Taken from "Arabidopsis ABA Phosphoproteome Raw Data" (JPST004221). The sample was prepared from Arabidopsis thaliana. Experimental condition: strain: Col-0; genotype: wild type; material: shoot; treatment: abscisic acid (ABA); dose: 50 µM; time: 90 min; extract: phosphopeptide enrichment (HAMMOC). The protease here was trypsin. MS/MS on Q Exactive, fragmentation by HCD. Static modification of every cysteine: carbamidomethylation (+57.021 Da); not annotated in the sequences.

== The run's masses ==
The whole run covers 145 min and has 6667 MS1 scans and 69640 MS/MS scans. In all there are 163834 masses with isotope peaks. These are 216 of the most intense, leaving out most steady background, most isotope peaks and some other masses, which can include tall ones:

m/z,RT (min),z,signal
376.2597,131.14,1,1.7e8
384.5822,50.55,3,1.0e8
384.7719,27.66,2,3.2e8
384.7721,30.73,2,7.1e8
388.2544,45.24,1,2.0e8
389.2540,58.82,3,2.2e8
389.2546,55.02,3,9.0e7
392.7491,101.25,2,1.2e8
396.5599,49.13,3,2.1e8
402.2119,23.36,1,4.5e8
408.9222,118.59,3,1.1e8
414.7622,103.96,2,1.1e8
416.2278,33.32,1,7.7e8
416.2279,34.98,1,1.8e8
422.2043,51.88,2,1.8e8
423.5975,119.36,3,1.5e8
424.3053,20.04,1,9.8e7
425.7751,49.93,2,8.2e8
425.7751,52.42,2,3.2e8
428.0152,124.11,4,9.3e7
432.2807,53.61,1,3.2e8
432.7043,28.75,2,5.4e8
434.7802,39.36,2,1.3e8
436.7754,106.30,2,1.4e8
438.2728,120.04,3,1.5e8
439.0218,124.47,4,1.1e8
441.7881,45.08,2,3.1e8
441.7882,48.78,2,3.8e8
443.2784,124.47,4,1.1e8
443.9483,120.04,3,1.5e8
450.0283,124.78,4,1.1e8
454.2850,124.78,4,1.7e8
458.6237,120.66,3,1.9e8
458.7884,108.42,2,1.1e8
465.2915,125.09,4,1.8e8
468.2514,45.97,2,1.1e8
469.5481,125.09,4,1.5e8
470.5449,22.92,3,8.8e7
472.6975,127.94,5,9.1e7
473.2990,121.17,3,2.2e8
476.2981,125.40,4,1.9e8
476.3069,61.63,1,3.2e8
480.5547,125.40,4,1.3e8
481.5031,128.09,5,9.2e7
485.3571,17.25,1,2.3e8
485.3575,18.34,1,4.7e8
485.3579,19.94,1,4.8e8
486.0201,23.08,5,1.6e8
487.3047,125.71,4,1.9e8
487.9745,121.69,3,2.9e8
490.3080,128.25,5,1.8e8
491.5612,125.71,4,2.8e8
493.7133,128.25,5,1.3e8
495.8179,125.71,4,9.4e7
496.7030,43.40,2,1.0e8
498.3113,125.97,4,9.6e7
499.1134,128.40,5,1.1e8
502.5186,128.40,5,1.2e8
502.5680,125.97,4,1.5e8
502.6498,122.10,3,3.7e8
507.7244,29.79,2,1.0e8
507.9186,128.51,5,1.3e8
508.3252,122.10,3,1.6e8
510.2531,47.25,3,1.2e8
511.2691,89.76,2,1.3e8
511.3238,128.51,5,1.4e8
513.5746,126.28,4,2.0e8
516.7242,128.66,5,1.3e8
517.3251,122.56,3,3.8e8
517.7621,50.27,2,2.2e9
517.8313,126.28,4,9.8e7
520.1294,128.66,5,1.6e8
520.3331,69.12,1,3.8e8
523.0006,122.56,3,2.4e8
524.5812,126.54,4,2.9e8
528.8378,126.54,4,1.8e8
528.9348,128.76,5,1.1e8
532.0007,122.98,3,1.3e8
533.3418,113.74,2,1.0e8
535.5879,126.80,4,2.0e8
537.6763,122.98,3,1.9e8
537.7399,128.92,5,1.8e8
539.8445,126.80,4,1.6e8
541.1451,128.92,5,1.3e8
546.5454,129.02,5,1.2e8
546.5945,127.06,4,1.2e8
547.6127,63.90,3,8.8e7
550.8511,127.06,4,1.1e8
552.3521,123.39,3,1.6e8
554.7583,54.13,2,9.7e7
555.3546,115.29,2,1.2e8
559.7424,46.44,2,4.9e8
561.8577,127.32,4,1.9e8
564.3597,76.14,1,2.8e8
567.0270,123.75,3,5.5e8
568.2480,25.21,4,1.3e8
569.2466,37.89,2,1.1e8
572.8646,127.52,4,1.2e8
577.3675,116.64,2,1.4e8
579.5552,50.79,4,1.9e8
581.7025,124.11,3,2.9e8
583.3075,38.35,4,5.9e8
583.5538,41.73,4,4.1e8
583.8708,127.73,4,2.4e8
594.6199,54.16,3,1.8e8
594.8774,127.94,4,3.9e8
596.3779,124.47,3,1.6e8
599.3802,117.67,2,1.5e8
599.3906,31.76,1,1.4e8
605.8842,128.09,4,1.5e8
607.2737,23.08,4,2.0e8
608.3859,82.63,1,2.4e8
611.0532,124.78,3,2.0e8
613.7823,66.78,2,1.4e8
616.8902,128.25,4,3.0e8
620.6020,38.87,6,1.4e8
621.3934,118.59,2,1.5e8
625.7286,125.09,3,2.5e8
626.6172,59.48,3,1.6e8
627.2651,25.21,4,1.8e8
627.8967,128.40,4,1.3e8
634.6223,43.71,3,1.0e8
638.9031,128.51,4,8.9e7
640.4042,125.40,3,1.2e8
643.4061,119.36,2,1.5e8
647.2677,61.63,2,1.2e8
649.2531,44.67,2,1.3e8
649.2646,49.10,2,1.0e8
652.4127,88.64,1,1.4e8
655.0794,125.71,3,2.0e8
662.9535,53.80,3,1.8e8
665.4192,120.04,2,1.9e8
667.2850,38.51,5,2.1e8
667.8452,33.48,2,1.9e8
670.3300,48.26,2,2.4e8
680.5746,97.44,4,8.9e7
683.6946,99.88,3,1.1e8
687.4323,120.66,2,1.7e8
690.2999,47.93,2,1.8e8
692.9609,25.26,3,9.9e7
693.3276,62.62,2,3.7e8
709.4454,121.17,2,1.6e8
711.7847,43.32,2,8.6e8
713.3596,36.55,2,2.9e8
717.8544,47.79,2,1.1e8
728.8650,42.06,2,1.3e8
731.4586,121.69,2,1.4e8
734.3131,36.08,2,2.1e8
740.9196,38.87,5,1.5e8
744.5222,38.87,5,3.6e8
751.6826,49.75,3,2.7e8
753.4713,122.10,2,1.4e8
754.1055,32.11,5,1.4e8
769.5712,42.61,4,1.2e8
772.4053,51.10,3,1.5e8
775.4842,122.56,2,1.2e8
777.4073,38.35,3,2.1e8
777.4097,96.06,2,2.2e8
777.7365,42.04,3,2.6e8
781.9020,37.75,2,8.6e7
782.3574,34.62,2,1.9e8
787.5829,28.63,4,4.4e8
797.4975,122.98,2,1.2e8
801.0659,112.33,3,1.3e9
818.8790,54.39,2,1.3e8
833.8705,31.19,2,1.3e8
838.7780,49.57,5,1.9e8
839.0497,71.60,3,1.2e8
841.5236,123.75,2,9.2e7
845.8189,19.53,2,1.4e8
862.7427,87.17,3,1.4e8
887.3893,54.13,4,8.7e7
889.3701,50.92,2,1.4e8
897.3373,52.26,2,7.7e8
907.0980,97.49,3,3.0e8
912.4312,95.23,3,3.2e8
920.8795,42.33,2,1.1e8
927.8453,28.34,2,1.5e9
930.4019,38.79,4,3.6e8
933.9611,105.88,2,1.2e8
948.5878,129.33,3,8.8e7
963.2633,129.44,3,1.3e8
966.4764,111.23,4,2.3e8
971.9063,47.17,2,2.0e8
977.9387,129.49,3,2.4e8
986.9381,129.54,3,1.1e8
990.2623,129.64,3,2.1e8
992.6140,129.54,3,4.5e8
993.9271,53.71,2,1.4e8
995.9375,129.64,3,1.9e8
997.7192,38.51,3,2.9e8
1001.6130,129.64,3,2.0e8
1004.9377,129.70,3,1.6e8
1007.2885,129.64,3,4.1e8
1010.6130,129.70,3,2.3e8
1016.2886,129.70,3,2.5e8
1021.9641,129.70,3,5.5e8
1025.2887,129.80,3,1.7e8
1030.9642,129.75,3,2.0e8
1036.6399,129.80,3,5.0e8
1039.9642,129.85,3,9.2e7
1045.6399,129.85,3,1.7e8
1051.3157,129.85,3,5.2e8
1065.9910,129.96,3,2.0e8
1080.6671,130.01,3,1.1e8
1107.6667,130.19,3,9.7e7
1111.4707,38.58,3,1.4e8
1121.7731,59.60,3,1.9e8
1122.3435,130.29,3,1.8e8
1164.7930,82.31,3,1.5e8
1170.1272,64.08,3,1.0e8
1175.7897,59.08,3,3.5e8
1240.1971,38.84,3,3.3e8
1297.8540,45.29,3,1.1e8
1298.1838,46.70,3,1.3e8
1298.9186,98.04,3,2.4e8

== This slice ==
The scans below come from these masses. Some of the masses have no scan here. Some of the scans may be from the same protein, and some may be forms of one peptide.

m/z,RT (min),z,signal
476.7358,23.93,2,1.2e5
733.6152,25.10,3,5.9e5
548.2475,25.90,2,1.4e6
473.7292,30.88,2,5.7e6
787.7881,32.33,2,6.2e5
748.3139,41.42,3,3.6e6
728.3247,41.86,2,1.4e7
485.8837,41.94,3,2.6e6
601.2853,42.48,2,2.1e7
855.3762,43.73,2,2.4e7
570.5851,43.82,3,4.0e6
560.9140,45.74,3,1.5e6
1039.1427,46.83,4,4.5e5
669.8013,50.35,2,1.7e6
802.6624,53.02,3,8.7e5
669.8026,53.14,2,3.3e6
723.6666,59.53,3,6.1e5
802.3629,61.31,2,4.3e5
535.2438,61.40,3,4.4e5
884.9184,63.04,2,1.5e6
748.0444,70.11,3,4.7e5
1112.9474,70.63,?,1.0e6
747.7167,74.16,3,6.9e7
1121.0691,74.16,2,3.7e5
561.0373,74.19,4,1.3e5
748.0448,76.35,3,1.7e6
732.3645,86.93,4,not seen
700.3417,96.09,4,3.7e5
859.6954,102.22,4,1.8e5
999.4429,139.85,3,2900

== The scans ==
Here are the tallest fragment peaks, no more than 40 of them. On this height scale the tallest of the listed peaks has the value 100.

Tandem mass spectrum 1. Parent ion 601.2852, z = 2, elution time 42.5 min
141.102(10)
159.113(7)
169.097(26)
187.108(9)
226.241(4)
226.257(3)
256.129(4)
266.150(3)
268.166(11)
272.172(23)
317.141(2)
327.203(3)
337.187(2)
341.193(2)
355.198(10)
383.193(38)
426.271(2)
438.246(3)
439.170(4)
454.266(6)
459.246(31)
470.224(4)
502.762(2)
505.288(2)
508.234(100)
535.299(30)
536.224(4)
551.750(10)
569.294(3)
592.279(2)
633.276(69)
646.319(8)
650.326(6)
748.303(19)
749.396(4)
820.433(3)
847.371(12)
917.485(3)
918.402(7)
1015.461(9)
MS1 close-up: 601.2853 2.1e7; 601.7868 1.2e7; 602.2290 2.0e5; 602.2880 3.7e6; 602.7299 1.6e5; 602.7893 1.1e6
Assignments:
mz,ion
272.172,y2
439.170,y3
536.224,y4
633.276,y5
317.141,y5++
748.303,y6
847.371,y7
918.402,y8
1015.461,y9
508.234,y9++
551.750,y10++
187.108,b2
355.198,b4
454.266,b5
569.294,b6
341.193,y3-H3PO4
438.246,y4-H3PO4
535.299,y5-H3PO4
650.326,y6-H3PO4
749.396,y7-H3PO4
820.433,y8-H3PO4
917.485,y9-H3PO4
459.246,y9-H3PO4++
502.762,y10-H3PO4++
169.097,b2-H2O
266.150,b3-H2O
337.187,b4-H2O
159.113,a2
327.203,a4
426.271,a5
592.279,p-H2O++
256.129,int SPA
268.166,int PAV
383.193,int PAVD
Sequences that fit:
1) VSPAVDPPS[+79.9663]PR [0.99]
Protein: MAPK kinase substrate protein At1g80180 (At1g80180, Q9SSC1) (or a close relative)

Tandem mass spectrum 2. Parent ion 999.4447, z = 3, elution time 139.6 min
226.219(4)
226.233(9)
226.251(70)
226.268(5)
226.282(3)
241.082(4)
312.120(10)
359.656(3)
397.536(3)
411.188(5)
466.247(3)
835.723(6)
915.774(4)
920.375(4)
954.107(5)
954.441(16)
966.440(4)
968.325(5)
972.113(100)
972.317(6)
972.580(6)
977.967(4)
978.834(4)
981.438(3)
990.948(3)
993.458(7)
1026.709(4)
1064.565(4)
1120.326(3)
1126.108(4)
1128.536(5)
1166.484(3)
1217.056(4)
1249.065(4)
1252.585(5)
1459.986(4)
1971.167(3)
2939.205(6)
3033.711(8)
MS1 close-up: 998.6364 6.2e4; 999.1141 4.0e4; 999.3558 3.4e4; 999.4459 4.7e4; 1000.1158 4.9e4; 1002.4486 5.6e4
Assignments: -
Sequences that fit: unassigned

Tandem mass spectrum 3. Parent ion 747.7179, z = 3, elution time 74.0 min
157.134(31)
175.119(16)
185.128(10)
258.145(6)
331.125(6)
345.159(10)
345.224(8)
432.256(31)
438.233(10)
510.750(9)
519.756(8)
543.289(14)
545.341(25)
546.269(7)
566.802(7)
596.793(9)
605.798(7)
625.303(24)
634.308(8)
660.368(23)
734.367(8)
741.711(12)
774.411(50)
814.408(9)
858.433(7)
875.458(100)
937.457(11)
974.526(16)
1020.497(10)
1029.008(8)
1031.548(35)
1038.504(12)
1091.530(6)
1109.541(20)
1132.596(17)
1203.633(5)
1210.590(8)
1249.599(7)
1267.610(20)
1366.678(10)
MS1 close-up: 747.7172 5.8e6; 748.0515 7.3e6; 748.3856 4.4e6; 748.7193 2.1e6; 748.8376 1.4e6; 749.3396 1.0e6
Assignments:
mz,ion
175.119,y1
345.224,y3
432.256,y4
545.341,y5
660.368,y6
774.411,y7
875.458,y8
438.233,y8++
974.526,y9
1031.548,y10
1132.596,y11
566.802,y11++
1203.633,y12
1029.008,y19++
185.128,b2
345.159,b3
937.457,b8
1038.504,b9
519.756,b9++
1109.541,b10
1210.590,b11
605.798,b11++
1267.610,b12
634.308,b12++
1366.678,b13
734.367,b14++
858.433,y8-NH3
1020.497,b9-H2O
510.750,b9-H2O++
1091.530,b10-H2O
546.269,b10-H2O++
596.793,b11-H2O++
1249.599,b12-H2O
625.303,b12-H2O++
157.134,a2
741.711,p-H2O+++
258.145,int TGV
331.125,int TND
Sequences that fit:
1) AICIVHNETATGVTNDISAVR [0.99]
Protein: Serine--glyoxylate aminotransferase (AGT1, Q56YA5)

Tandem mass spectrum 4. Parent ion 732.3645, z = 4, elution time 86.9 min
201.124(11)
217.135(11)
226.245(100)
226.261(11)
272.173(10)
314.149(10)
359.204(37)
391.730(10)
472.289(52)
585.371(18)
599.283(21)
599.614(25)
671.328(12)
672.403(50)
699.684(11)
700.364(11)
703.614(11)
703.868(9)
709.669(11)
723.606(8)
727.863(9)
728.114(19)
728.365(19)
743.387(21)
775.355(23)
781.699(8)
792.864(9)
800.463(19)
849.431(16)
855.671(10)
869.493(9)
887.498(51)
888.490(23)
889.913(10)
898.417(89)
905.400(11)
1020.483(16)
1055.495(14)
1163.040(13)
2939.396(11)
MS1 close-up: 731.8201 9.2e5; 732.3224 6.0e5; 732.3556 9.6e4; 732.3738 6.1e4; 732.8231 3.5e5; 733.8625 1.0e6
Assignments:
mz,ion
272.173,y2
359.204,y3
472.289,y4
585.371,y5
672.403,y6
800.463,y7
887.498,y8
792.864,b13++
898.417,b15++
599.283,b15+++
1020.483,b17++
709.669,b18+++
391.730,y7-H2O++
869.493,y8-H2O
700.364,b12-H3PO4++
849.431,b15-H3PO4++
889.913,b15-NH3++
1055.495,b18-NH3++
1163.040,b20-NH3++
727.863,p-H2O++++
728.114,p-NH3++++
201.124,int SL
599.614,b15+++ iso1
728.365,p-NH3++++ iso1
Sequences that fit:
1) KHFQLNS[+79.9663]PTNIHSPNPFSQSLISPR [0.75]
2) KHFQLNSPTNIHS[+79.9663]PNPFSQSLISPR [0.05]
3) KHFQLNSPT[+79.9663]NIHSPNPFSQSLISPR [0.05]
Positional isomers that this scan does not fully resolve.
Protein: Zinc finger CCCH domain-containing protein 46 (At3g51950, Q9SV09)

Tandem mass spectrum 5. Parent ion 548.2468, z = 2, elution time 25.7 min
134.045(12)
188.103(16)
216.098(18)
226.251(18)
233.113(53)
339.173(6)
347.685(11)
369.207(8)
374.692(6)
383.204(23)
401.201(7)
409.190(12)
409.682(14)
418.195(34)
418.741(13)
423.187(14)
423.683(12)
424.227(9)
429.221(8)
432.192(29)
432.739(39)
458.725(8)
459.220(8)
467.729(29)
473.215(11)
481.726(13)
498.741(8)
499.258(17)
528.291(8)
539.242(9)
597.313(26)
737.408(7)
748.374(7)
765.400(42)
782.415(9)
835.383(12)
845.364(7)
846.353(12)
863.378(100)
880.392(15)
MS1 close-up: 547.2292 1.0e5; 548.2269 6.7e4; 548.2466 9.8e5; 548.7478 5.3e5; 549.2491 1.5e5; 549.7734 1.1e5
Assignments:
mz,ion
134.045,y1
233.113,y2
401.201,y4
880.392,y8
216.098,b2
429.221,b4
528.291,b5
863.378,b8
432.192,b8++
481.726,b9++
782.415,y8-H3PO4
597.313,b6-H3PO4
347.685,b7-H3PO4++
765.400,b8-H3PO4
845.364,b8-H2O
846.353,b8-NH3
383.204,b8-H3PO4++
423.187,b8-H2O++
423.683,b8-NH3++
432.739,b9-H3PO4++
473.215,b9-NH3++
188.103,a2
835.383,a8
499.258,p-H3PO4++
539.242,p-H2O++
Sequences that fit:
1) NTGRVS[+79.9663]PAVD [0.99]
Protein: MAPK kinase substrate protein At1g80180 (At1g80180, Q9SSC1)

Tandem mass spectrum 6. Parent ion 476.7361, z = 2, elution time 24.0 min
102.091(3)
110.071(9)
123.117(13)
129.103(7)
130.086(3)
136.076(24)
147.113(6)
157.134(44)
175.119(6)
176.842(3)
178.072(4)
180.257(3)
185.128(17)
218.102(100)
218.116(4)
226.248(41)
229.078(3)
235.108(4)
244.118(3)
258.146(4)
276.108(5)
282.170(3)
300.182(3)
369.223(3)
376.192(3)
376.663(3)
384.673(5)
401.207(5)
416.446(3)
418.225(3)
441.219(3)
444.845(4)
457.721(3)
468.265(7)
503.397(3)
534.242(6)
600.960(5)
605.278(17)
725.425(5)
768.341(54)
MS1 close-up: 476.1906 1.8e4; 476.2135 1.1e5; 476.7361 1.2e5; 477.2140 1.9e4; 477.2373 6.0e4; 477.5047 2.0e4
Assignments:
mz,ion
147.113,y1
534.242,y4
605.278,y5
768.341,y6
384.673,y6++
441.219,y7++
185.128,b2
129.103,y1-H2O
130.086,y1-NH3
258.146,y2-H2O
157.134,a2
235.108,int YA
136.076,imm(Y)
Sequences that fit:
1) ALYAEEEK [0.90]
Protein: Fructose-1,6-bisphosphatase, cytosolic (CYFBP, Q9MA79)

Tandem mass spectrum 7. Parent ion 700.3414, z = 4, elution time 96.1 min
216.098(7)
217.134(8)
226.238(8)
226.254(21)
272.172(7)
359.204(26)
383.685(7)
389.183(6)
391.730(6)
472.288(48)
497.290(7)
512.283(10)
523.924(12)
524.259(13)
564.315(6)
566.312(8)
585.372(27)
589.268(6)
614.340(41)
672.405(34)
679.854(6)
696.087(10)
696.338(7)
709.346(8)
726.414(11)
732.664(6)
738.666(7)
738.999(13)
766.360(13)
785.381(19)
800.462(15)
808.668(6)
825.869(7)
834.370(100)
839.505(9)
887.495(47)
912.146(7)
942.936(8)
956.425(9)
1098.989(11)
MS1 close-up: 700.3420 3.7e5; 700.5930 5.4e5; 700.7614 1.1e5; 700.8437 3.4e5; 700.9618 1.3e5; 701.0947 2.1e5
Assignments:
mz,ion
272.172,y2
359.204,y3
472.288,y4
585.372,y5
672.405,y6
800.462,y7
887.495,y8
566.312,y10++
834.370,b14++
956.425,b16++
738.666,b19+++
391.730,y7-H2O++
709.346,b6-H3PO4
785.381,b14-H3PO4++
696.087,p-NH3++++
216.098,int TN
696.338,p-NH3++++ iso1
738.999,b19+++ iso1
Sequences that fit:
1) HFQLNS[+79.9663]PTNIHSPNPFSQSLISPR [0.70]
2) HFQLNSPTNIHS[+79.9663]PNPFSQSLISPR [0.15]
3) something unlisted [0.15]
Positional isomers that this scan does not fully resolve.
Protein: Zinc finger CCCH domain-containing protein 46 (At3g51950, Q9SV09)

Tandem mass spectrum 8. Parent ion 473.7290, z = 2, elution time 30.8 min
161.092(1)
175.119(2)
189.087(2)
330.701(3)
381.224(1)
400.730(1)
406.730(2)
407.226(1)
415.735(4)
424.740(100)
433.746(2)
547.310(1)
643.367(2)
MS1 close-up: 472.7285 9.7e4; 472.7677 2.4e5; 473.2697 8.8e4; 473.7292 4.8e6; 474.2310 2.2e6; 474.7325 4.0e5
Assignments:
mz,ion
175.119,y1
189.087,b2
547.310,y4-H3PO4
330.701,y5-H3PO4++
381.224,y6-H3PO4++
161.092,a2
424.740,p-H3PO4++
Sequences that fit:
1) STIS[+79.9663]FRR [0.99]
Protein: MAPK kinase substrate protein At1g80180 (At1g80180, Q9SSC1) (or a close relative)

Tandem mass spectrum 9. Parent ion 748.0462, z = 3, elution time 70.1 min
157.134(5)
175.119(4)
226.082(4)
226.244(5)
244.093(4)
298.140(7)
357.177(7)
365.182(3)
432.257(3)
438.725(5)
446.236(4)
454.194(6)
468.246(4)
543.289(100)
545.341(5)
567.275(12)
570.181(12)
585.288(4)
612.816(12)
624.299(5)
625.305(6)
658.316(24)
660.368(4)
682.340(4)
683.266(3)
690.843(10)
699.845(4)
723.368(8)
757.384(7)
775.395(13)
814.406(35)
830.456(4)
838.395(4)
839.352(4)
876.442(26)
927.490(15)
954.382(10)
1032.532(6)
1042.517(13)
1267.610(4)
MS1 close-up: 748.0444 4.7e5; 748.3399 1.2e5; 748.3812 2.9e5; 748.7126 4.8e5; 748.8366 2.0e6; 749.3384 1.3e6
Relative to scan 3, the neutral mass is about 0.98 Da heavier. The peaks in common include scan 3's b12, y1, y4, y5 and y6. Moved by the same mass, divided by the ion's charge: scan 3's y7 to 775.395, y8 to 876.442, y8++ to 438.725, y10 to 1032.532.
Assignments:
mz,ion
175.119,y1
432.257,y4
545.341,y5
660.368,y6
775.395,y7
876.442,y8
438.725,y8++
1032.532,y10
1267.610,b12
757.384,y7-H2O
625.305,b12-H2O++
157.134,a2
Sequences that fit:
1) AICIVHNETATGVTN[+0.9840]DISAVR [0.90]
Protein: Serine--glyoxylate aminotransferase (AGT1, Q56YA5)

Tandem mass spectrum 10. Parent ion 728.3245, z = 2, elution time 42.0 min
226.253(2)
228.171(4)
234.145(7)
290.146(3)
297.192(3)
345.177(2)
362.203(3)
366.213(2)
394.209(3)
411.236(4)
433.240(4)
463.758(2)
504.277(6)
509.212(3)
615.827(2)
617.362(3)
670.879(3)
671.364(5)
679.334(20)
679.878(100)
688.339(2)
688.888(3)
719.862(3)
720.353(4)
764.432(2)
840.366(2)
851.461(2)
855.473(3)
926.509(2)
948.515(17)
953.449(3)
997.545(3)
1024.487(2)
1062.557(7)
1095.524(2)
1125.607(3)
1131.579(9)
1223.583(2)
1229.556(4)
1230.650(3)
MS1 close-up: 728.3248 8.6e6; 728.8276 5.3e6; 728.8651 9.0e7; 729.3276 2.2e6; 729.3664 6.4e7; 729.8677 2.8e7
Assignments:
mz,ion
290.146,y2
679.334,p-H3PO4++
Sequences that fit:
1) RQGS[+79.9663]SGIVWDDR [0.30]
2) RQGSS[+79.9663]GIVWDDR [0.30]
3) something unlisted [0.40]
Positional isomers that this scan does not fully resolve.
Protein: MAPK kinase substrate protein At1g80180 (At1g80180, Q9SSC1), if the peptide is right

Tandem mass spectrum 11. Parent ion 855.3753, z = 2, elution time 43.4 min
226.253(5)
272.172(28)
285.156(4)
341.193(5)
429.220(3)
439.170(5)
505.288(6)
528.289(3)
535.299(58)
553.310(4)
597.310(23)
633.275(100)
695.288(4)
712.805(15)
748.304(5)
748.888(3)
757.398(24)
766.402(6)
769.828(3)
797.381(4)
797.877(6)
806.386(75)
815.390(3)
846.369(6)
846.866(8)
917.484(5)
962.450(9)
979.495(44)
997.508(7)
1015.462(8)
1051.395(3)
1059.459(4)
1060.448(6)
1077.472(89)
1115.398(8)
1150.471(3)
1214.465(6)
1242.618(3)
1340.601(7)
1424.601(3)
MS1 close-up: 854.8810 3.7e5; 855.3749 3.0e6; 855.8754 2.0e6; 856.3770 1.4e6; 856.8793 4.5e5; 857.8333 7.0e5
Against scan 1, this peptide measures about 508.18 Da heavier. The peaks in common include scan 1's y2, y3, y5, y6 and y9. Shifted by that mass: scan 1's b2 to 695.288 (b6 here), b5 to 962.450 (b9 here), b6 to 1077.472 (b10 here).
Assignments:
mz,ion
272.172,y2
439.170,y3
633.275,y5
748.304,y6
1015.462,y9
429.220,b4
528.289,b5
695.288,b6
962.450,b9
1077.472,b10
341.193,y3-H3PO4
535.299,y5-H3PO4
917.484,y9-H3PO4
597.310,b6-H3PO4
979.495,b10-H3PO4
1059.459,b10-H2O
1060.448,b10-NH3
1340.601,b13-H3PO4
806.386,p-H3PO4++
846.369,p-H2O++
846.866,p-NH3++
Sequences that fit:
1) NTGRVS[+79.9663]PAVDPPS[+79.9663]PR [0.99]
Protein: MAPK kinase substrate protein At1g80180 (At1g80180, Q9SSC1)

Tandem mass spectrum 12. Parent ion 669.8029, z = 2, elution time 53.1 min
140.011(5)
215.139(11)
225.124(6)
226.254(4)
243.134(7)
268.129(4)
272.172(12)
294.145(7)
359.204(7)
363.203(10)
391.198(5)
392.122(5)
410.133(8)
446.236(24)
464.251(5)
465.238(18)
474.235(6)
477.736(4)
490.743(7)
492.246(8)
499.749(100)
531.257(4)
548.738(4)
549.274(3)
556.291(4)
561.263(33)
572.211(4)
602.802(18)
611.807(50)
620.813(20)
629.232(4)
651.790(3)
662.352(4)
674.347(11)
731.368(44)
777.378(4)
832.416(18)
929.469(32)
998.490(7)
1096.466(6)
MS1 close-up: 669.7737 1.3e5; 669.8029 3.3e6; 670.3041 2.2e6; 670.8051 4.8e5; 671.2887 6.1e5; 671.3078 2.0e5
Assignments:
mz,ion
272.172,y2
359.204,y3
446.236,y4
561.263,y5
674.347,y6
731.368,y7
832.416,y8
929.469,y9
465.238,y9++
1096.466,y10
548.738,y10++
243.134,b2
410.133,b3
998.490,y10-H3PO4
499.749,y10-H3PO4++
556.291,y11-H3PO4++
225.124,b2-H2O
392.122,b3-H2O
215.139,a2
620.813,p-H3PO4++
Sequences that fit:
1) ELS[+79.9663]PTGLDSSPR [0.99]
Protein: Zinc finger CCCH domain-containing protein 46 (At3g51950, Q9SV09)

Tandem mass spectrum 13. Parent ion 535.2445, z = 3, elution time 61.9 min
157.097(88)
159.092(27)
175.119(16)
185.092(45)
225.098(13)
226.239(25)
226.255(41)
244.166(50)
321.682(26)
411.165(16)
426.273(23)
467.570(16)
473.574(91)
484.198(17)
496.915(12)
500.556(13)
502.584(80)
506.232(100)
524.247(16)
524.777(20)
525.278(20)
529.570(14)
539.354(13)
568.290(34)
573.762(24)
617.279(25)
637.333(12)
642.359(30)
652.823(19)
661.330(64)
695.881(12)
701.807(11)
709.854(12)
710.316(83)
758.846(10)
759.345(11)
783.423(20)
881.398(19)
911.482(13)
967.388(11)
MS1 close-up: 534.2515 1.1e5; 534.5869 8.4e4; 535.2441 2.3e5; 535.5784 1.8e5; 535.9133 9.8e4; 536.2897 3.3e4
Assignments:
mz,ion
244.166,y2
411.165,y3
524.247,y4
637.333,y5
881.398,y7
573.762,y9++
617.279,y10++
710.316,y11++
758.846,y12++
185.092,b2
967.388,b8
484.198,b8++
426.273,y4-H3PO4
506.232,y4-H2O
539.354,y5-H3PO4
783.423,y7-H3PO4
911.482,y8-H3PO4
524.777,y9-H3PO4++
568.290,y10-H3PO4++
661.330,y11-H3PO4++
701.807,y11-NH3++
709.854,y12-H3PO4++
157.097,a2
502.584,p-H3PO4+++
529.570,p-NH3+++
225.098,int SH
159.092,imm(W)
525.278,y9-H3PO4++ iso1
759.345,y12++ iso1
Sequences that fit:
1) SPWSHQDELIS[+79.9663]PK [0.99]
Protein: Zinc finger CCCH domain-containing protein 46 (At3g51950, Q9SV09)

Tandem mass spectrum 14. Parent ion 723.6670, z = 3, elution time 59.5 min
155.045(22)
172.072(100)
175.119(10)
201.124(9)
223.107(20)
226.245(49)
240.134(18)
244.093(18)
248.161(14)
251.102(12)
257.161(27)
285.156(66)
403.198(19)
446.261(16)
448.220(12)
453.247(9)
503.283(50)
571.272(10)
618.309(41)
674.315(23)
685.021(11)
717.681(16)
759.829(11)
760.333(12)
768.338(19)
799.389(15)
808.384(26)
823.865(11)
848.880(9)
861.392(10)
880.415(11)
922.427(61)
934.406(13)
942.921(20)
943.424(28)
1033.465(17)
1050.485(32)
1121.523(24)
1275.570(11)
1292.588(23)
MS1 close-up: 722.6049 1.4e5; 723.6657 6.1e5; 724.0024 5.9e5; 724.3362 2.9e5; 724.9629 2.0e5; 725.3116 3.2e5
Assignments:
mz,ion
248.161,y2
446.261,y4
503.283,y5
618.309,y6
808.384,y7
922.427,y8
1050.485,y9
1121.523,y10
1292.588,y12
768.338,y14++
861.392,y16++
942.921,y17++
172.072,b2
285.156,b3
448.220,b4
1033.465,y9-NH3
1275.570,y12-NH3
759.829,y14-NH3++
934.406,y17-NH3++
155.045,b2-NH3
257.161,a3
223.107,int YS-CO
244.093,int NE
251.102,int YS
760.333,y14-NH3++ iso1
943.424,y17++ iso1
Sequences that fit:
1) GNIYSVNEGNAQNW[+3.9949]DGPTTK [0.90]
Protein: Fructose-1,6-bisphosphatase, cytosolic (CYFBP, Q9MA79)

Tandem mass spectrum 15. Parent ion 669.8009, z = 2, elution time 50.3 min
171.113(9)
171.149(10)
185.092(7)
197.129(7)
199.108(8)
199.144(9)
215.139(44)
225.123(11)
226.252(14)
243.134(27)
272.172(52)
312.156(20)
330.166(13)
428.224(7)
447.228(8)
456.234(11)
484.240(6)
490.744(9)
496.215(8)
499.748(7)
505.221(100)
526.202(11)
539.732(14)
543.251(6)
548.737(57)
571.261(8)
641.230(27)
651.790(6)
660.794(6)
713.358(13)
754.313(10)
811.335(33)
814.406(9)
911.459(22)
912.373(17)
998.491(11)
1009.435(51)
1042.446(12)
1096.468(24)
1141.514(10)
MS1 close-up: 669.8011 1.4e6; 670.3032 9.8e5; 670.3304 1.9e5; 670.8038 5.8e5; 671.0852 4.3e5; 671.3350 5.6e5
The same precursor as scan 12, but 3 min earlier. A modification may sit on another residue here, which would move the fragments between the two sites. Shared peaks include scan 12's b2, y2, y10 and y10++.
Assignments:
mz,ion
272.172,y2
526.202,y4
641.230,y5
754.313,y6
811.335,y7
1009.435,y9
505.221,y9++
1096.468,y10
548.737,y10++
243.134,b2
330.166,b3
428.224,y4-H3PO4
543.251,y5-H3PO4
713.358,y7-H3PO4
814.406,y8-H3PO4
911.459,y9-H3PO4
456.234,y9-H3PO4++
496.215,y9-H2O++
998.491,y10-H3PO4
499.748,y10-H3PO4++
539.732,y10-H2O++
225.123,b2-H2O
312.156,b3-H2O
215.139,a2
660.794,p-H2O++
171.113,int GL
185.092,int SP
199.108,int PT
484.240,int PTGLD
Sequences that fit:
1) ELSPTGLDSS[+79.9663]PR [0.90]
2) ELSPTGLDS[+79.9663]SPR [0.05]
Positional isomers that this scan does not fully resolve.
Protein: Zinc finger CCCH domain-containing protein 46 (At3g51950, Q9SV09)

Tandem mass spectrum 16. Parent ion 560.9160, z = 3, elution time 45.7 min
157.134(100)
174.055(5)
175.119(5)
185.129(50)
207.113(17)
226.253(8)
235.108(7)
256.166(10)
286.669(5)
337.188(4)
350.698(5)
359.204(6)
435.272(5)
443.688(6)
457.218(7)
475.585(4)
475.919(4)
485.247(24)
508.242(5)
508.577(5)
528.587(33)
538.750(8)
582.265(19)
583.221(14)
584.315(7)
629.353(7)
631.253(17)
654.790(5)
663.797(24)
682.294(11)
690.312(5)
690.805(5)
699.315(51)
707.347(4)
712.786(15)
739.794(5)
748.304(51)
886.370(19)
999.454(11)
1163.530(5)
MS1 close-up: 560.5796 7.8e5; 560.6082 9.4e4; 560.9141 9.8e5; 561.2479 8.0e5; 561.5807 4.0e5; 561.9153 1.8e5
Assignments:
mz,ion
175.119,y1
359.204,y3
583.221,y5
682.294,y6
886.370,b9
443.688,b9++
999.454,b10
485.247,y5-H3PO4
584.315,y6-H3PO4
Sequences that fit:
1) FVHSDGGADLVGS[+79.9663]PSR [0.90]
Protein: Zinc finger CCCH domain-containing protein 46 (At3g51950, Q9SV09)

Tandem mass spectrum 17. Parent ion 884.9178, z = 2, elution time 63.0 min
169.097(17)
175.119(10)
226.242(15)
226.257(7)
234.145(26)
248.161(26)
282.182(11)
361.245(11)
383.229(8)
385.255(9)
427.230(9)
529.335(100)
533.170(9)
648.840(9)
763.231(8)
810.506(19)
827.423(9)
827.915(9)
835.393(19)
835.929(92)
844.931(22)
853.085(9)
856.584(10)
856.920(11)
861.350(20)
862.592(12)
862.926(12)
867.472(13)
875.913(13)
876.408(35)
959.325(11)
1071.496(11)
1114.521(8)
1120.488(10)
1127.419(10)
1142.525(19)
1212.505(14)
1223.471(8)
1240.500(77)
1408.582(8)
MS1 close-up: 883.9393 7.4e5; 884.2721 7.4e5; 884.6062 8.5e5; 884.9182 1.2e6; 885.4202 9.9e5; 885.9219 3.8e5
Assignments:
mz,ion
248.161,y2
361.245,y3
529.335,y5
810.506,y8
648.840,y11++
959.325,b7
1127.419,b9
1240.500,b10
1408.582,b12
861.350,b7-H3PO4
1142.525,b10-H3PO4
1223.471,b10-NH3
1212.505,a10
835.929,p-H3PO4++
875.913,p-H2O++
876.408,p-NH3++
169.097,int PA
282.182,int PAI
383.229,int PALT
Sequences that fit:
1) NNEDYRS[+79.9663]PAIPALTK [0.90]
Protein: Serine--glyoxylate aminotransferase (AGT1, Q56YA5)

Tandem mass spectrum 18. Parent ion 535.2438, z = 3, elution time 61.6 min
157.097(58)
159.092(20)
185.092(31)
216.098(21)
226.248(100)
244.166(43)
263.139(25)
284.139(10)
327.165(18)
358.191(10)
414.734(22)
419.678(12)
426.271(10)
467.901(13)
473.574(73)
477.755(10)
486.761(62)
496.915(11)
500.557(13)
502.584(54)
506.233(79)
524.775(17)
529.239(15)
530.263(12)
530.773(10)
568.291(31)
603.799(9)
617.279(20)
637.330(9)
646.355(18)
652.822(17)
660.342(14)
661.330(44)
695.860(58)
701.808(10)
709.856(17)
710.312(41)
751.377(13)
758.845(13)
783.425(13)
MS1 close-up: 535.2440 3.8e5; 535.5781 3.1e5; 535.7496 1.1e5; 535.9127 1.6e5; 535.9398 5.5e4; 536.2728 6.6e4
The same precursor as scan 13 and at about the same time. Shared peaks include that scan's b2, y2, y5, y10++ and y12++.
Assignments:
mz,ion
244.166,y2
637.330,y5
617.279,y10++
758.845,y12++
185.092,b2
419.678,b7++
426.271,y4-H3PO4
506.233,y4-H2O
783.425,y7-H3PO4
524.775,y9-H3PO4++
568.291,y10-H3PO4++
661.330,y11-H3PO4++
701.808,y11-NH3++
709.856,y12-H3PO4++
157.097,a2
502.584,p-H3PO4+++
529.239,p-H2O+++
284.139,int PW
159.092,imm(W)
Sequences that fit:
1) SPWSHQDELIS[+79.9663]PK [0.99]
Protein: Zinc finger CCCH domain-containing protein 46 (At3g51950, Q9SV09)

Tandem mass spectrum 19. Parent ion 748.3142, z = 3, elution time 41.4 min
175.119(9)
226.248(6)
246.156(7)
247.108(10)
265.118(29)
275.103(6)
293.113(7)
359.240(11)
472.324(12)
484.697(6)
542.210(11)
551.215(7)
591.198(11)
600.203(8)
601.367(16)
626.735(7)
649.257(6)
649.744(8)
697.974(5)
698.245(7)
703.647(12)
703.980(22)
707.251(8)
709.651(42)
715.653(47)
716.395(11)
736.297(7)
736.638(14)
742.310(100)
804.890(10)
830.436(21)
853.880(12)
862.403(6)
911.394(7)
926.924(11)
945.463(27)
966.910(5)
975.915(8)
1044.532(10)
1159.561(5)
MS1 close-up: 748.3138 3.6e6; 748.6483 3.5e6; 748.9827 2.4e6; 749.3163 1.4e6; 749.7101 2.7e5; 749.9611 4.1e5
Assignments:
mz,ion
175.119,y1
246.156,y2
359.240,y3
472.324,y4
601.367,y5
716.395,y6
830.436,y7
945.463,y8
1044.532,y9
1159.561,y10
853.880,y14++
911.394,y15++
975.915,y16++
293.113,b2
600.203,b9++
649.744,b10++
707.251,b11++
804.890,y14-H3PO4++
862.403,y15-H3PO4++
926.924,y16-H3PO4++
966.910,y16-H2O++
275.103,b2-H2O
551.215,b9-H3PO4++
591.198,b9-H2O++
698.245,b11-H2O++
265.118,a2
715.653,p-H3PO4+++
742.310,p-H2O+++
Sequences that fit:
1) EYEDHRS[+79.9663]SDVDNDEIIAR [0.55]
2) EYEDHRSS[+79.9663]DVDNDEIIAR [0.45]
Positional isomers that this scan does not fully resolve.
Protein: OVARIAN TUMOR DOMAIN-containing deubiquitinating enzyme 10 (OTU10, Q9LZF7)

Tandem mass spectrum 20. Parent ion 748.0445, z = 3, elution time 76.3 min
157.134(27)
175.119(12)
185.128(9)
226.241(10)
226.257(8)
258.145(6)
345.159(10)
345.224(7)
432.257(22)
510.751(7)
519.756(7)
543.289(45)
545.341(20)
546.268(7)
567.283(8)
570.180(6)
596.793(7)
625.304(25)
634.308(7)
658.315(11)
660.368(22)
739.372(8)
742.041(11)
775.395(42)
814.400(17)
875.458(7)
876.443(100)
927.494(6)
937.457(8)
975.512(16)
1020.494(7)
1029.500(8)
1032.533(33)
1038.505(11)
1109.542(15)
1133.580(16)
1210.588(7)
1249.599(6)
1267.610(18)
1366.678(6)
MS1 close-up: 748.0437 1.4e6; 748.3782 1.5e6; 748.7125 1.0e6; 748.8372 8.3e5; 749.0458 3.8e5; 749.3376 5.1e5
The same precursor as scan 9, but 6 min later. Shared peaks include scan 9's b12, y1, y4, y5, y6, y7, y8 and y10.
Assignments:
mz,ion
175.119,y1
345.224,y3
432.257,y4
545.341,y5
660.368,y6
775.395,y7
876.443,y8
975.512,y9
1032.533,y10
1133.580,y11
1029.500,y19++
185.128,b2
345.159,b3
937.457,b8
1038.505,b9
519.756,b9++
1109.542,b10
1210.588,b11
1267.610,b12
634.308,b12++
1366.678,b13
1020.494,b9-H2O
510.751,b9-H2O++
546.268,b10-H2O++
596.793,b11-H2O++
1249.599,b12-H2O
625.304,b12-H2O++
157.134,a2
742.041,p-H2O+++
258.145,int TGV
Sequences that fit:
1) AICIVHNETATGVTN[+0.9840]DISAVR [0.99]
Protein: Serine--glyoxylate aminotransferase (AGT1, Q56YA5)

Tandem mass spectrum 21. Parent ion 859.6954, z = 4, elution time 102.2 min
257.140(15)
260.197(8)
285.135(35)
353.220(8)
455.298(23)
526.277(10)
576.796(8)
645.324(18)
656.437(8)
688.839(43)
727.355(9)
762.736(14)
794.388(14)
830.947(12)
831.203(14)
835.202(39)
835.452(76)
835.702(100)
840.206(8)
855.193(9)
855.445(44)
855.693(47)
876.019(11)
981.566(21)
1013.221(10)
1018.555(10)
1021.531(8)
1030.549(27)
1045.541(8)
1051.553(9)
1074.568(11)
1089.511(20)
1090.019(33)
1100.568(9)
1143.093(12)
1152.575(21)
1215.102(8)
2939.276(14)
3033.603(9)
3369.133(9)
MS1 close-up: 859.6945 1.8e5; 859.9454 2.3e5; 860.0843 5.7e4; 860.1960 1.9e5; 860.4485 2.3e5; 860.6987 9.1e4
Assignments:
mz,ion
260.197,y2
656.437,y6
455.298,y8++
1030.549,y18++
285.135,b2
526.277,b4
727.355,b6
1152.575,b10
576.796,b10++
645.324,b11++
688.839,b12++
794.388,b14++
876.019,y16-H3PO4++
981.566,y18-H3PO4++
1215.102,b22-H3PO4++
257.140,a2
835.202,p-H3PO4++++
855.193,p-H2O++++
855.445,p-NH3++++
835.452,p-H3PO4++++ iso1
835.702,p-H3PO4++++ iso2
855.693,p-NH3++++ iso1
Sequences that fit:
1) HFQLNSPTNIHSPNPFSQSLIS[+79.9663]PRPLSVIK [0.70]
2) HFQLNSPTNIHSPNPFSQS[+79.9663]LISPRPLSVIK [0.10]
3) HFQLNSPTNIHSPNPFS[+79.9663]QSLISPRPLSVIK [0.05]
Positional isomers that this scan does not fully resolve.
Protein: Zinc finger CCCH domain-containing protein 46 (At3g51950, Q9SV09)

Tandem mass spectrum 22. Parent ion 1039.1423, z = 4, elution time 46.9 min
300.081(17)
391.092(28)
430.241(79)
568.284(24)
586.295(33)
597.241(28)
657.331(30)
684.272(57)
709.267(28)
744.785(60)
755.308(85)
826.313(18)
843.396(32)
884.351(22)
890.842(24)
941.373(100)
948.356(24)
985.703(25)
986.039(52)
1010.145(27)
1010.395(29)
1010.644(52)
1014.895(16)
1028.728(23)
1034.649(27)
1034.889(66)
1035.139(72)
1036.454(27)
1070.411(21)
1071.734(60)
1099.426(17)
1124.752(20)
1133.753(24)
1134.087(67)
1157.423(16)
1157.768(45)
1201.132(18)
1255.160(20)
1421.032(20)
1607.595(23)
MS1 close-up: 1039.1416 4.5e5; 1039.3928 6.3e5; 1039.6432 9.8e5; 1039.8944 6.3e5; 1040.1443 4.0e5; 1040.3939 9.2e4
Assignments:
mz,ion
430.241,y4
597.241,y5
684.272,y6
755.308,y7
884.351,y8
941.373,y9
1070.411,y10
1255.160,y33+++
391.092,b3
1099.426,b9
709.267,b12++
744.785,b13++
826.313,b14++
890.842,b15++
948.356,b16++
985.703,b25+++
1071.734,b27+++
1133.753,b29+++
1157.423,b30+++
586.295,y6-H3PO4
657.331,y7-H3PO4
843.396,y9-H3PO4
1034.649,p-H2O++++
1034.889,p-NH3++++
986.039,b25+++ iso1
1035.139,p-NH3++++ iso1
1134.087,b29+++ iso1
1157.768,b30+++ iso1
Sequences that fit:
1) DCDYGTHLHSCAAYEDQGKEEEDEDEEGEASS[+79.9663]PASR [0.85]
2) something unlisted [0.15]
Protein: DC1 domain-containing protein (At5g43520, A0A5S9YAU3)

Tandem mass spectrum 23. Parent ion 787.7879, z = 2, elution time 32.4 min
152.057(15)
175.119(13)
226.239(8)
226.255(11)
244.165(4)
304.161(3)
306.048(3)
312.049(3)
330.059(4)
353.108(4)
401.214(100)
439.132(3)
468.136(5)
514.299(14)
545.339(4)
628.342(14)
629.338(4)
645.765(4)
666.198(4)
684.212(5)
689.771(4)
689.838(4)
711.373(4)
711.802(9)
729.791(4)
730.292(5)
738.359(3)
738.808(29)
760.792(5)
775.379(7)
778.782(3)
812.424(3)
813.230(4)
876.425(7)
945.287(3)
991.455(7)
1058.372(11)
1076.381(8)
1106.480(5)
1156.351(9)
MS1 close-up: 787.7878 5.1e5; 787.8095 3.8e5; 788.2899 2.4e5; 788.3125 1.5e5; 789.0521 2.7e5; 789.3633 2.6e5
Assignments:
mz,ion
175.119,y1
304.161,y2
401.214,y3
514.299,y4
628.342,y5
775.379,y6
876.425,y7
991.455,y8
1106.480,y9
812.424,y7-CH4SO
645.765,y11-H3PO4++
1076.381,b10-H3PO4
1156.351,b10-H2O
778.782,p-H2O++
Sequences that fit:
1) EGS[+79.9663]DDDTM[+15.9949]NLPER [0.99]
Protein: Zinc finger CCCH domain-containing protein 46 (At3g51950, Q9SV09)

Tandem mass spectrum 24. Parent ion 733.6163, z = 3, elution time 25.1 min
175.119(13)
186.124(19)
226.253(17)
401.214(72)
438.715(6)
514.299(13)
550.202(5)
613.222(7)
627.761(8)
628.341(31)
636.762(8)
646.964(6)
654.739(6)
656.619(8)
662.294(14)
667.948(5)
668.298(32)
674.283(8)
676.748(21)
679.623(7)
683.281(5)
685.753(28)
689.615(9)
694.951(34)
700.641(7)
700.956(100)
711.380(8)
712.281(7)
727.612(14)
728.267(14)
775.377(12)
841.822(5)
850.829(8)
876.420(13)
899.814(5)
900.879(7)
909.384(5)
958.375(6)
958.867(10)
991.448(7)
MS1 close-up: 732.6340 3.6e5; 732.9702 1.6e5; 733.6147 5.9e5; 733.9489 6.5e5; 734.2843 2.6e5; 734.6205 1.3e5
Assignments:
mz,ion
175.119,y1
401.214,y3
514.299,y4
628.341,y5
775.377,y6
876.420,y7
438.715,y7++
991.448,y8
186.124,b2
899.814,b16++
711.380,y6-CH4SO
685.753,y11-H2O++
674.283,y12-H3PO4++
958.375,y17-H3PO4++
613.222,b12-H3PO4++
850.829,b16-H3PO4++
700.956,p-H3PO4+++
712.281,p-CH4SO+++
727.612,p-H2O+++
Sequences that fit:
1) GKGSS[+79.9663]KEGS[+79.9663]DDDTM[+15.9949]NLPER [0.35]
2) GKGS[+79.9663]SKEGS[+79.9663]DDDTM[+15.9949]NLPER [0.35]
3) GKGS[+79.9663]S[+79.9663]KEGSDDDTM[+15.9949]NLPER [0.30]
Positional isomers that this scan does not fully resolve.
Protein: Zinc finger CCCH domain-containing protein 46 (At3g51950, Q9SV09)

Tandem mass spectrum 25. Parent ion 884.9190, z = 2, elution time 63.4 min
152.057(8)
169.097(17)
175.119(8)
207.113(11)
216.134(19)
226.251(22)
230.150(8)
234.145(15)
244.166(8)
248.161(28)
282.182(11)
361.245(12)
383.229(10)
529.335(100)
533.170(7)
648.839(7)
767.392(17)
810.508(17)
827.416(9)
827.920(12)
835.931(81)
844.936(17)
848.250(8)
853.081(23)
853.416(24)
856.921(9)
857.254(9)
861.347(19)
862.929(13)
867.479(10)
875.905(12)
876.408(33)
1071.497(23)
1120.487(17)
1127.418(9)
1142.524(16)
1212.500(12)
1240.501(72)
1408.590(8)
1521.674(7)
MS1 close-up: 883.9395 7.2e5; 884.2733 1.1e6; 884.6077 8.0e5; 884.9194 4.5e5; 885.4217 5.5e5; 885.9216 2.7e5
Same precursor as scan 17 and at about the same time. Recurring here: scan 17's b9, b10, b12, y2, y3, y5, y8 and y11++.
Assignments:
mz,ion
248.161,y2
361.245,y3
529.335,y5
810.508,y8
648.839,y11++
1127.418,b9
1240.501,b10
1408.590,b12
1521.674,b13
230.150,y2-H2O
861.347,b7-H3PO4
1142.524,b10-H3PO4
1212.500,a10
835.931,p-H3PO4++
875.905,p-H2O++
876.408,p-NH3++
169.097,int PA
282.182,int PAI
383.229,int PALT
Sequences that fit:
1) NNEDYRS[+79.9663]PAIPALTK [0.90]
Protein: Serine--glyoxylate aminotransferase (AGT1, Q56YA5)

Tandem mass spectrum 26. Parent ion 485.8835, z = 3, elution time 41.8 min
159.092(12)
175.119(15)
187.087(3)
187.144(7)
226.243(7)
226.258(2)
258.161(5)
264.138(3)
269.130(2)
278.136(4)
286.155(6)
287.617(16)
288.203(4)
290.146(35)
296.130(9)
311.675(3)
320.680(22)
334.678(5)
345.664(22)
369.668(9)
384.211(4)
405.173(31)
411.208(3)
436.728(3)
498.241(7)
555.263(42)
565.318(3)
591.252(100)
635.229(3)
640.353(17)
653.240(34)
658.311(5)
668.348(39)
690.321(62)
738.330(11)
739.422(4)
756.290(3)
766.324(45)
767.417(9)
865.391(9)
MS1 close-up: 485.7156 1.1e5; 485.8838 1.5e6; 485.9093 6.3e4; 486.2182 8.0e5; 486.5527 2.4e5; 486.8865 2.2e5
Assignments:
mz,ion
175.119,y1
290.146,y2
405.173,y3
591.252,y4
296.130,y4++
690.321,y5
345.664,y5++
653.240,b6
766.324,b7
865.391,b8
287.617,y4-NH3++
411.208,b4-H3PO4
498.241,b5-H3PO4
555.263,b6-H3PO4
635.229,b6-H2O
278.136,b6-H3PO4++
668.348,b7-H3PO4
334.678,b7-H3PO4++
767.417,b8-H3PO4
384.211,b8-H3PO4++
738.330,a7
258.161,int VW-CO
286.155,int VW
159.092,imm(W)
Sequences that fit:
1) RQGS[+79.9663]SGIVWDDR [0.80]
2) RQGSS[+79.9663]GIVWDDR [0.15]
Positional isomers that this scan does not fully resolve.
Protein: MAPK kinase substrate protein At1g80180 (At1g80180, Q9SSC1)

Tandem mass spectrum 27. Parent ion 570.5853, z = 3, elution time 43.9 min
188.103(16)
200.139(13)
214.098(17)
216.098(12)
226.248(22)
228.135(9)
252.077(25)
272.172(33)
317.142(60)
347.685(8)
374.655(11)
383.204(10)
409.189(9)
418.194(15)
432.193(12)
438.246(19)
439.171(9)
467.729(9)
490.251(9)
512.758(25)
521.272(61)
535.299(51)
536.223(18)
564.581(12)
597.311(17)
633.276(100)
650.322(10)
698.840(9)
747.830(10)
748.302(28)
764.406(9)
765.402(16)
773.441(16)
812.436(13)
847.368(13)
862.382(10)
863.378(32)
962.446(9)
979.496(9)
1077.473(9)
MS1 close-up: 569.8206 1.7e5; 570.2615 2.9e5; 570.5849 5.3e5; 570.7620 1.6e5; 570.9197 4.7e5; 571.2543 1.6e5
The same neutral mass as scan 11, at another charge. Recurring here: that scan's b9, b10, y2, y3, y5 and y6.
Assignments:
mz,ion
272.172,y2
439.171,y3
536.223,y4
633.276,y5
317.142,y5++
748.302,y6
374.655,y6++
847.368,y7
747.830,y13++
216.098,b2
863.378,b8
432.193,b8++
962.446,b9
1077.473,b10
438.246,y4-H3PO4
535.299,y5-H3PO4
650.322,y6-H3PO4
698.840,y13-H3PO4++
597.311,b6-H3PO4
347.685,b7-H3PO4++
765.402,b8-H3PO4
383.204,b8-H3PO4++
979.496,b10-H3PO4
490.251,b10-H3PO4++
188.103,a2
564.581,p-H2O+++
Sequences that fit:
1) NTGRVS[+79.9663]PAVDPPS[+79.9663]PR [0.99]
Protein: MAPK kinase substrate protein At1g80180 (At1g80180, Q9SSC1)

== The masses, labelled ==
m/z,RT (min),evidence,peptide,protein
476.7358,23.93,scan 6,ALYAEEEK,CYFBP
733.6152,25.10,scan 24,GKGSS[+79.9663]KEGS[+79.9663]DDDTM[+15.9949]NLPER (site uncertain),At3g51950
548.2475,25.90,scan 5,NTGRVS[+79.9663]PAVD,At1g80180
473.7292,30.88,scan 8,STIS[+79.9663]FRR,At1g80180 (or a close relative)
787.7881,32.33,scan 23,EGS[+79.9663]DDDTM[+15.9949]NLPER,At3g51950
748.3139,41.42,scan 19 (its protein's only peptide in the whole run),EYEDHRS[+79.9663]SDVDNDEIIAR (site uncertain),OTU10 (rests on one peptide)
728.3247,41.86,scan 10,RQGS[+79.9663]SGIVWDDR (only a guess),"At1g80180, if the peptide is right"
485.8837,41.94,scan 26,RQGS[+79.9663]SGIVWDDR (site uncertain),At1g80180
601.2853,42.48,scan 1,VSPAVDPPS[+79.9663]PR,At1g80180 (or a close relative)
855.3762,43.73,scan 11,NTGRVS[+79.9663]PAVDPPS[+79.9663]PR,At1g80180
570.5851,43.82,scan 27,NTGRVS[+79.9663]PAVDPPS[+79.9663]PR,At1g80180
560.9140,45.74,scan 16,FVHSDGGADLVGS[+79.9663]PSR,At3g51950
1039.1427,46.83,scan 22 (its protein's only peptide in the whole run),DCDYGTHLHSCAAYEDQGKEEEDEDEEGEASS[+79.9663]PASR,DC1 domain-containing protein (A0A5S9YAU3) (rests on one peptide)
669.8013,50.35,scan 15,ELSPTGLDSS[+79.9663]PR (site uncertain),At3g51950
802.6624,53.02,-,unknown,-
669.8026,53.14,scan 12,ELS[+79.9663]PTGLDSSPR,At3g51950
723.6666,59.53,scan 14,GNIYSVNEGNAQNW[+3.9949]DGPTTK,CYFBP
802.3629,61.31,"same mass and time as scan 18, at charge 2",SPWSHQDELIS[+79.9663]PK,At3g51950
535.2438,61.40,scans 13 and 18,SPWSHQDELIS[+79.9663]PK,At3g51950
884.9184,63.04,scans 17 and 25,NNEDYRS[+79.9663]PAIPALTK,AGT1
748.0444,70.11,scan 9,AICIVHNETATGVTN[+0.9840]DISAVR,AGT1
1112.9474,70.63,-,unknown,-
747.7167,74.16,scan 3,AICIVHNETATGVTNDISAVR,AGT1
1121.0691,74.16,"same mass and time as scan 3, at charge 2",AICIVHNETATGVTNDISAVR,AGT1
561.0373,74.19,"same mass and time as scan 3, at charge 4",AICIVHNETATGVTNDISAVR,AGT1
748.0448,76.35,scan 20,AICIVHNETATGVTN[+0.9840]DISAVR,AGT1
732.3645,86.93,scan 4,KHFQLNS[+79.9663]PTNIHSPNPFSQSLISPR (site uncertain),At3g51950
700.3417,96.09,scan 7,HFQLNS[+79.9663]PTNIHSPNPFSQSLISPR (site uncertain),At3g51950
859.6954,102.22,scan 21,HFQLNSPTNIHSPNPFSQSLIS[+79.9663]PRPLSVIK (site uncertain),At3g51950
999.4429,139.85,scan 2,unknown,-

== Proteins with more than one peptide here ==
- Scans 1, 5, 8, 11, 26 and 27: 5 peptides of MAPK kinase substrate protein At1g80180 (At1g80180, Q9SSC1). These scans cover residues 7-24 and 93-107 of its 138 residues. 2 of the peptides could also come from a close relative. Scan 10 may belong here too.
- Scans 3, 9, 17, 20 and 25: 2 peptides of Serine--glyoxylate aminotransferase (AGT1, Q56YA5). These scans cover residues 31-45 and 140-160 of its 401 residues.
- Scans 4, 7, 12, 13, 15, 16, 18, 21, 23 and 24: 8 peptides of Zinc finger CCCH domain-containing protein 46 (At3g51950, Q9SV09). These scans cover residues 69-81, 170-185, 350-361, 404-434 and 443-461 of its 540 residues.
- Scans 6 and 14: 2 peptides of Fructose-1,6-bisphosphatase, cytosolic (CYFBP, Q9MA79). These scans cover residues 209-228 and 332-339 of its 341 residues.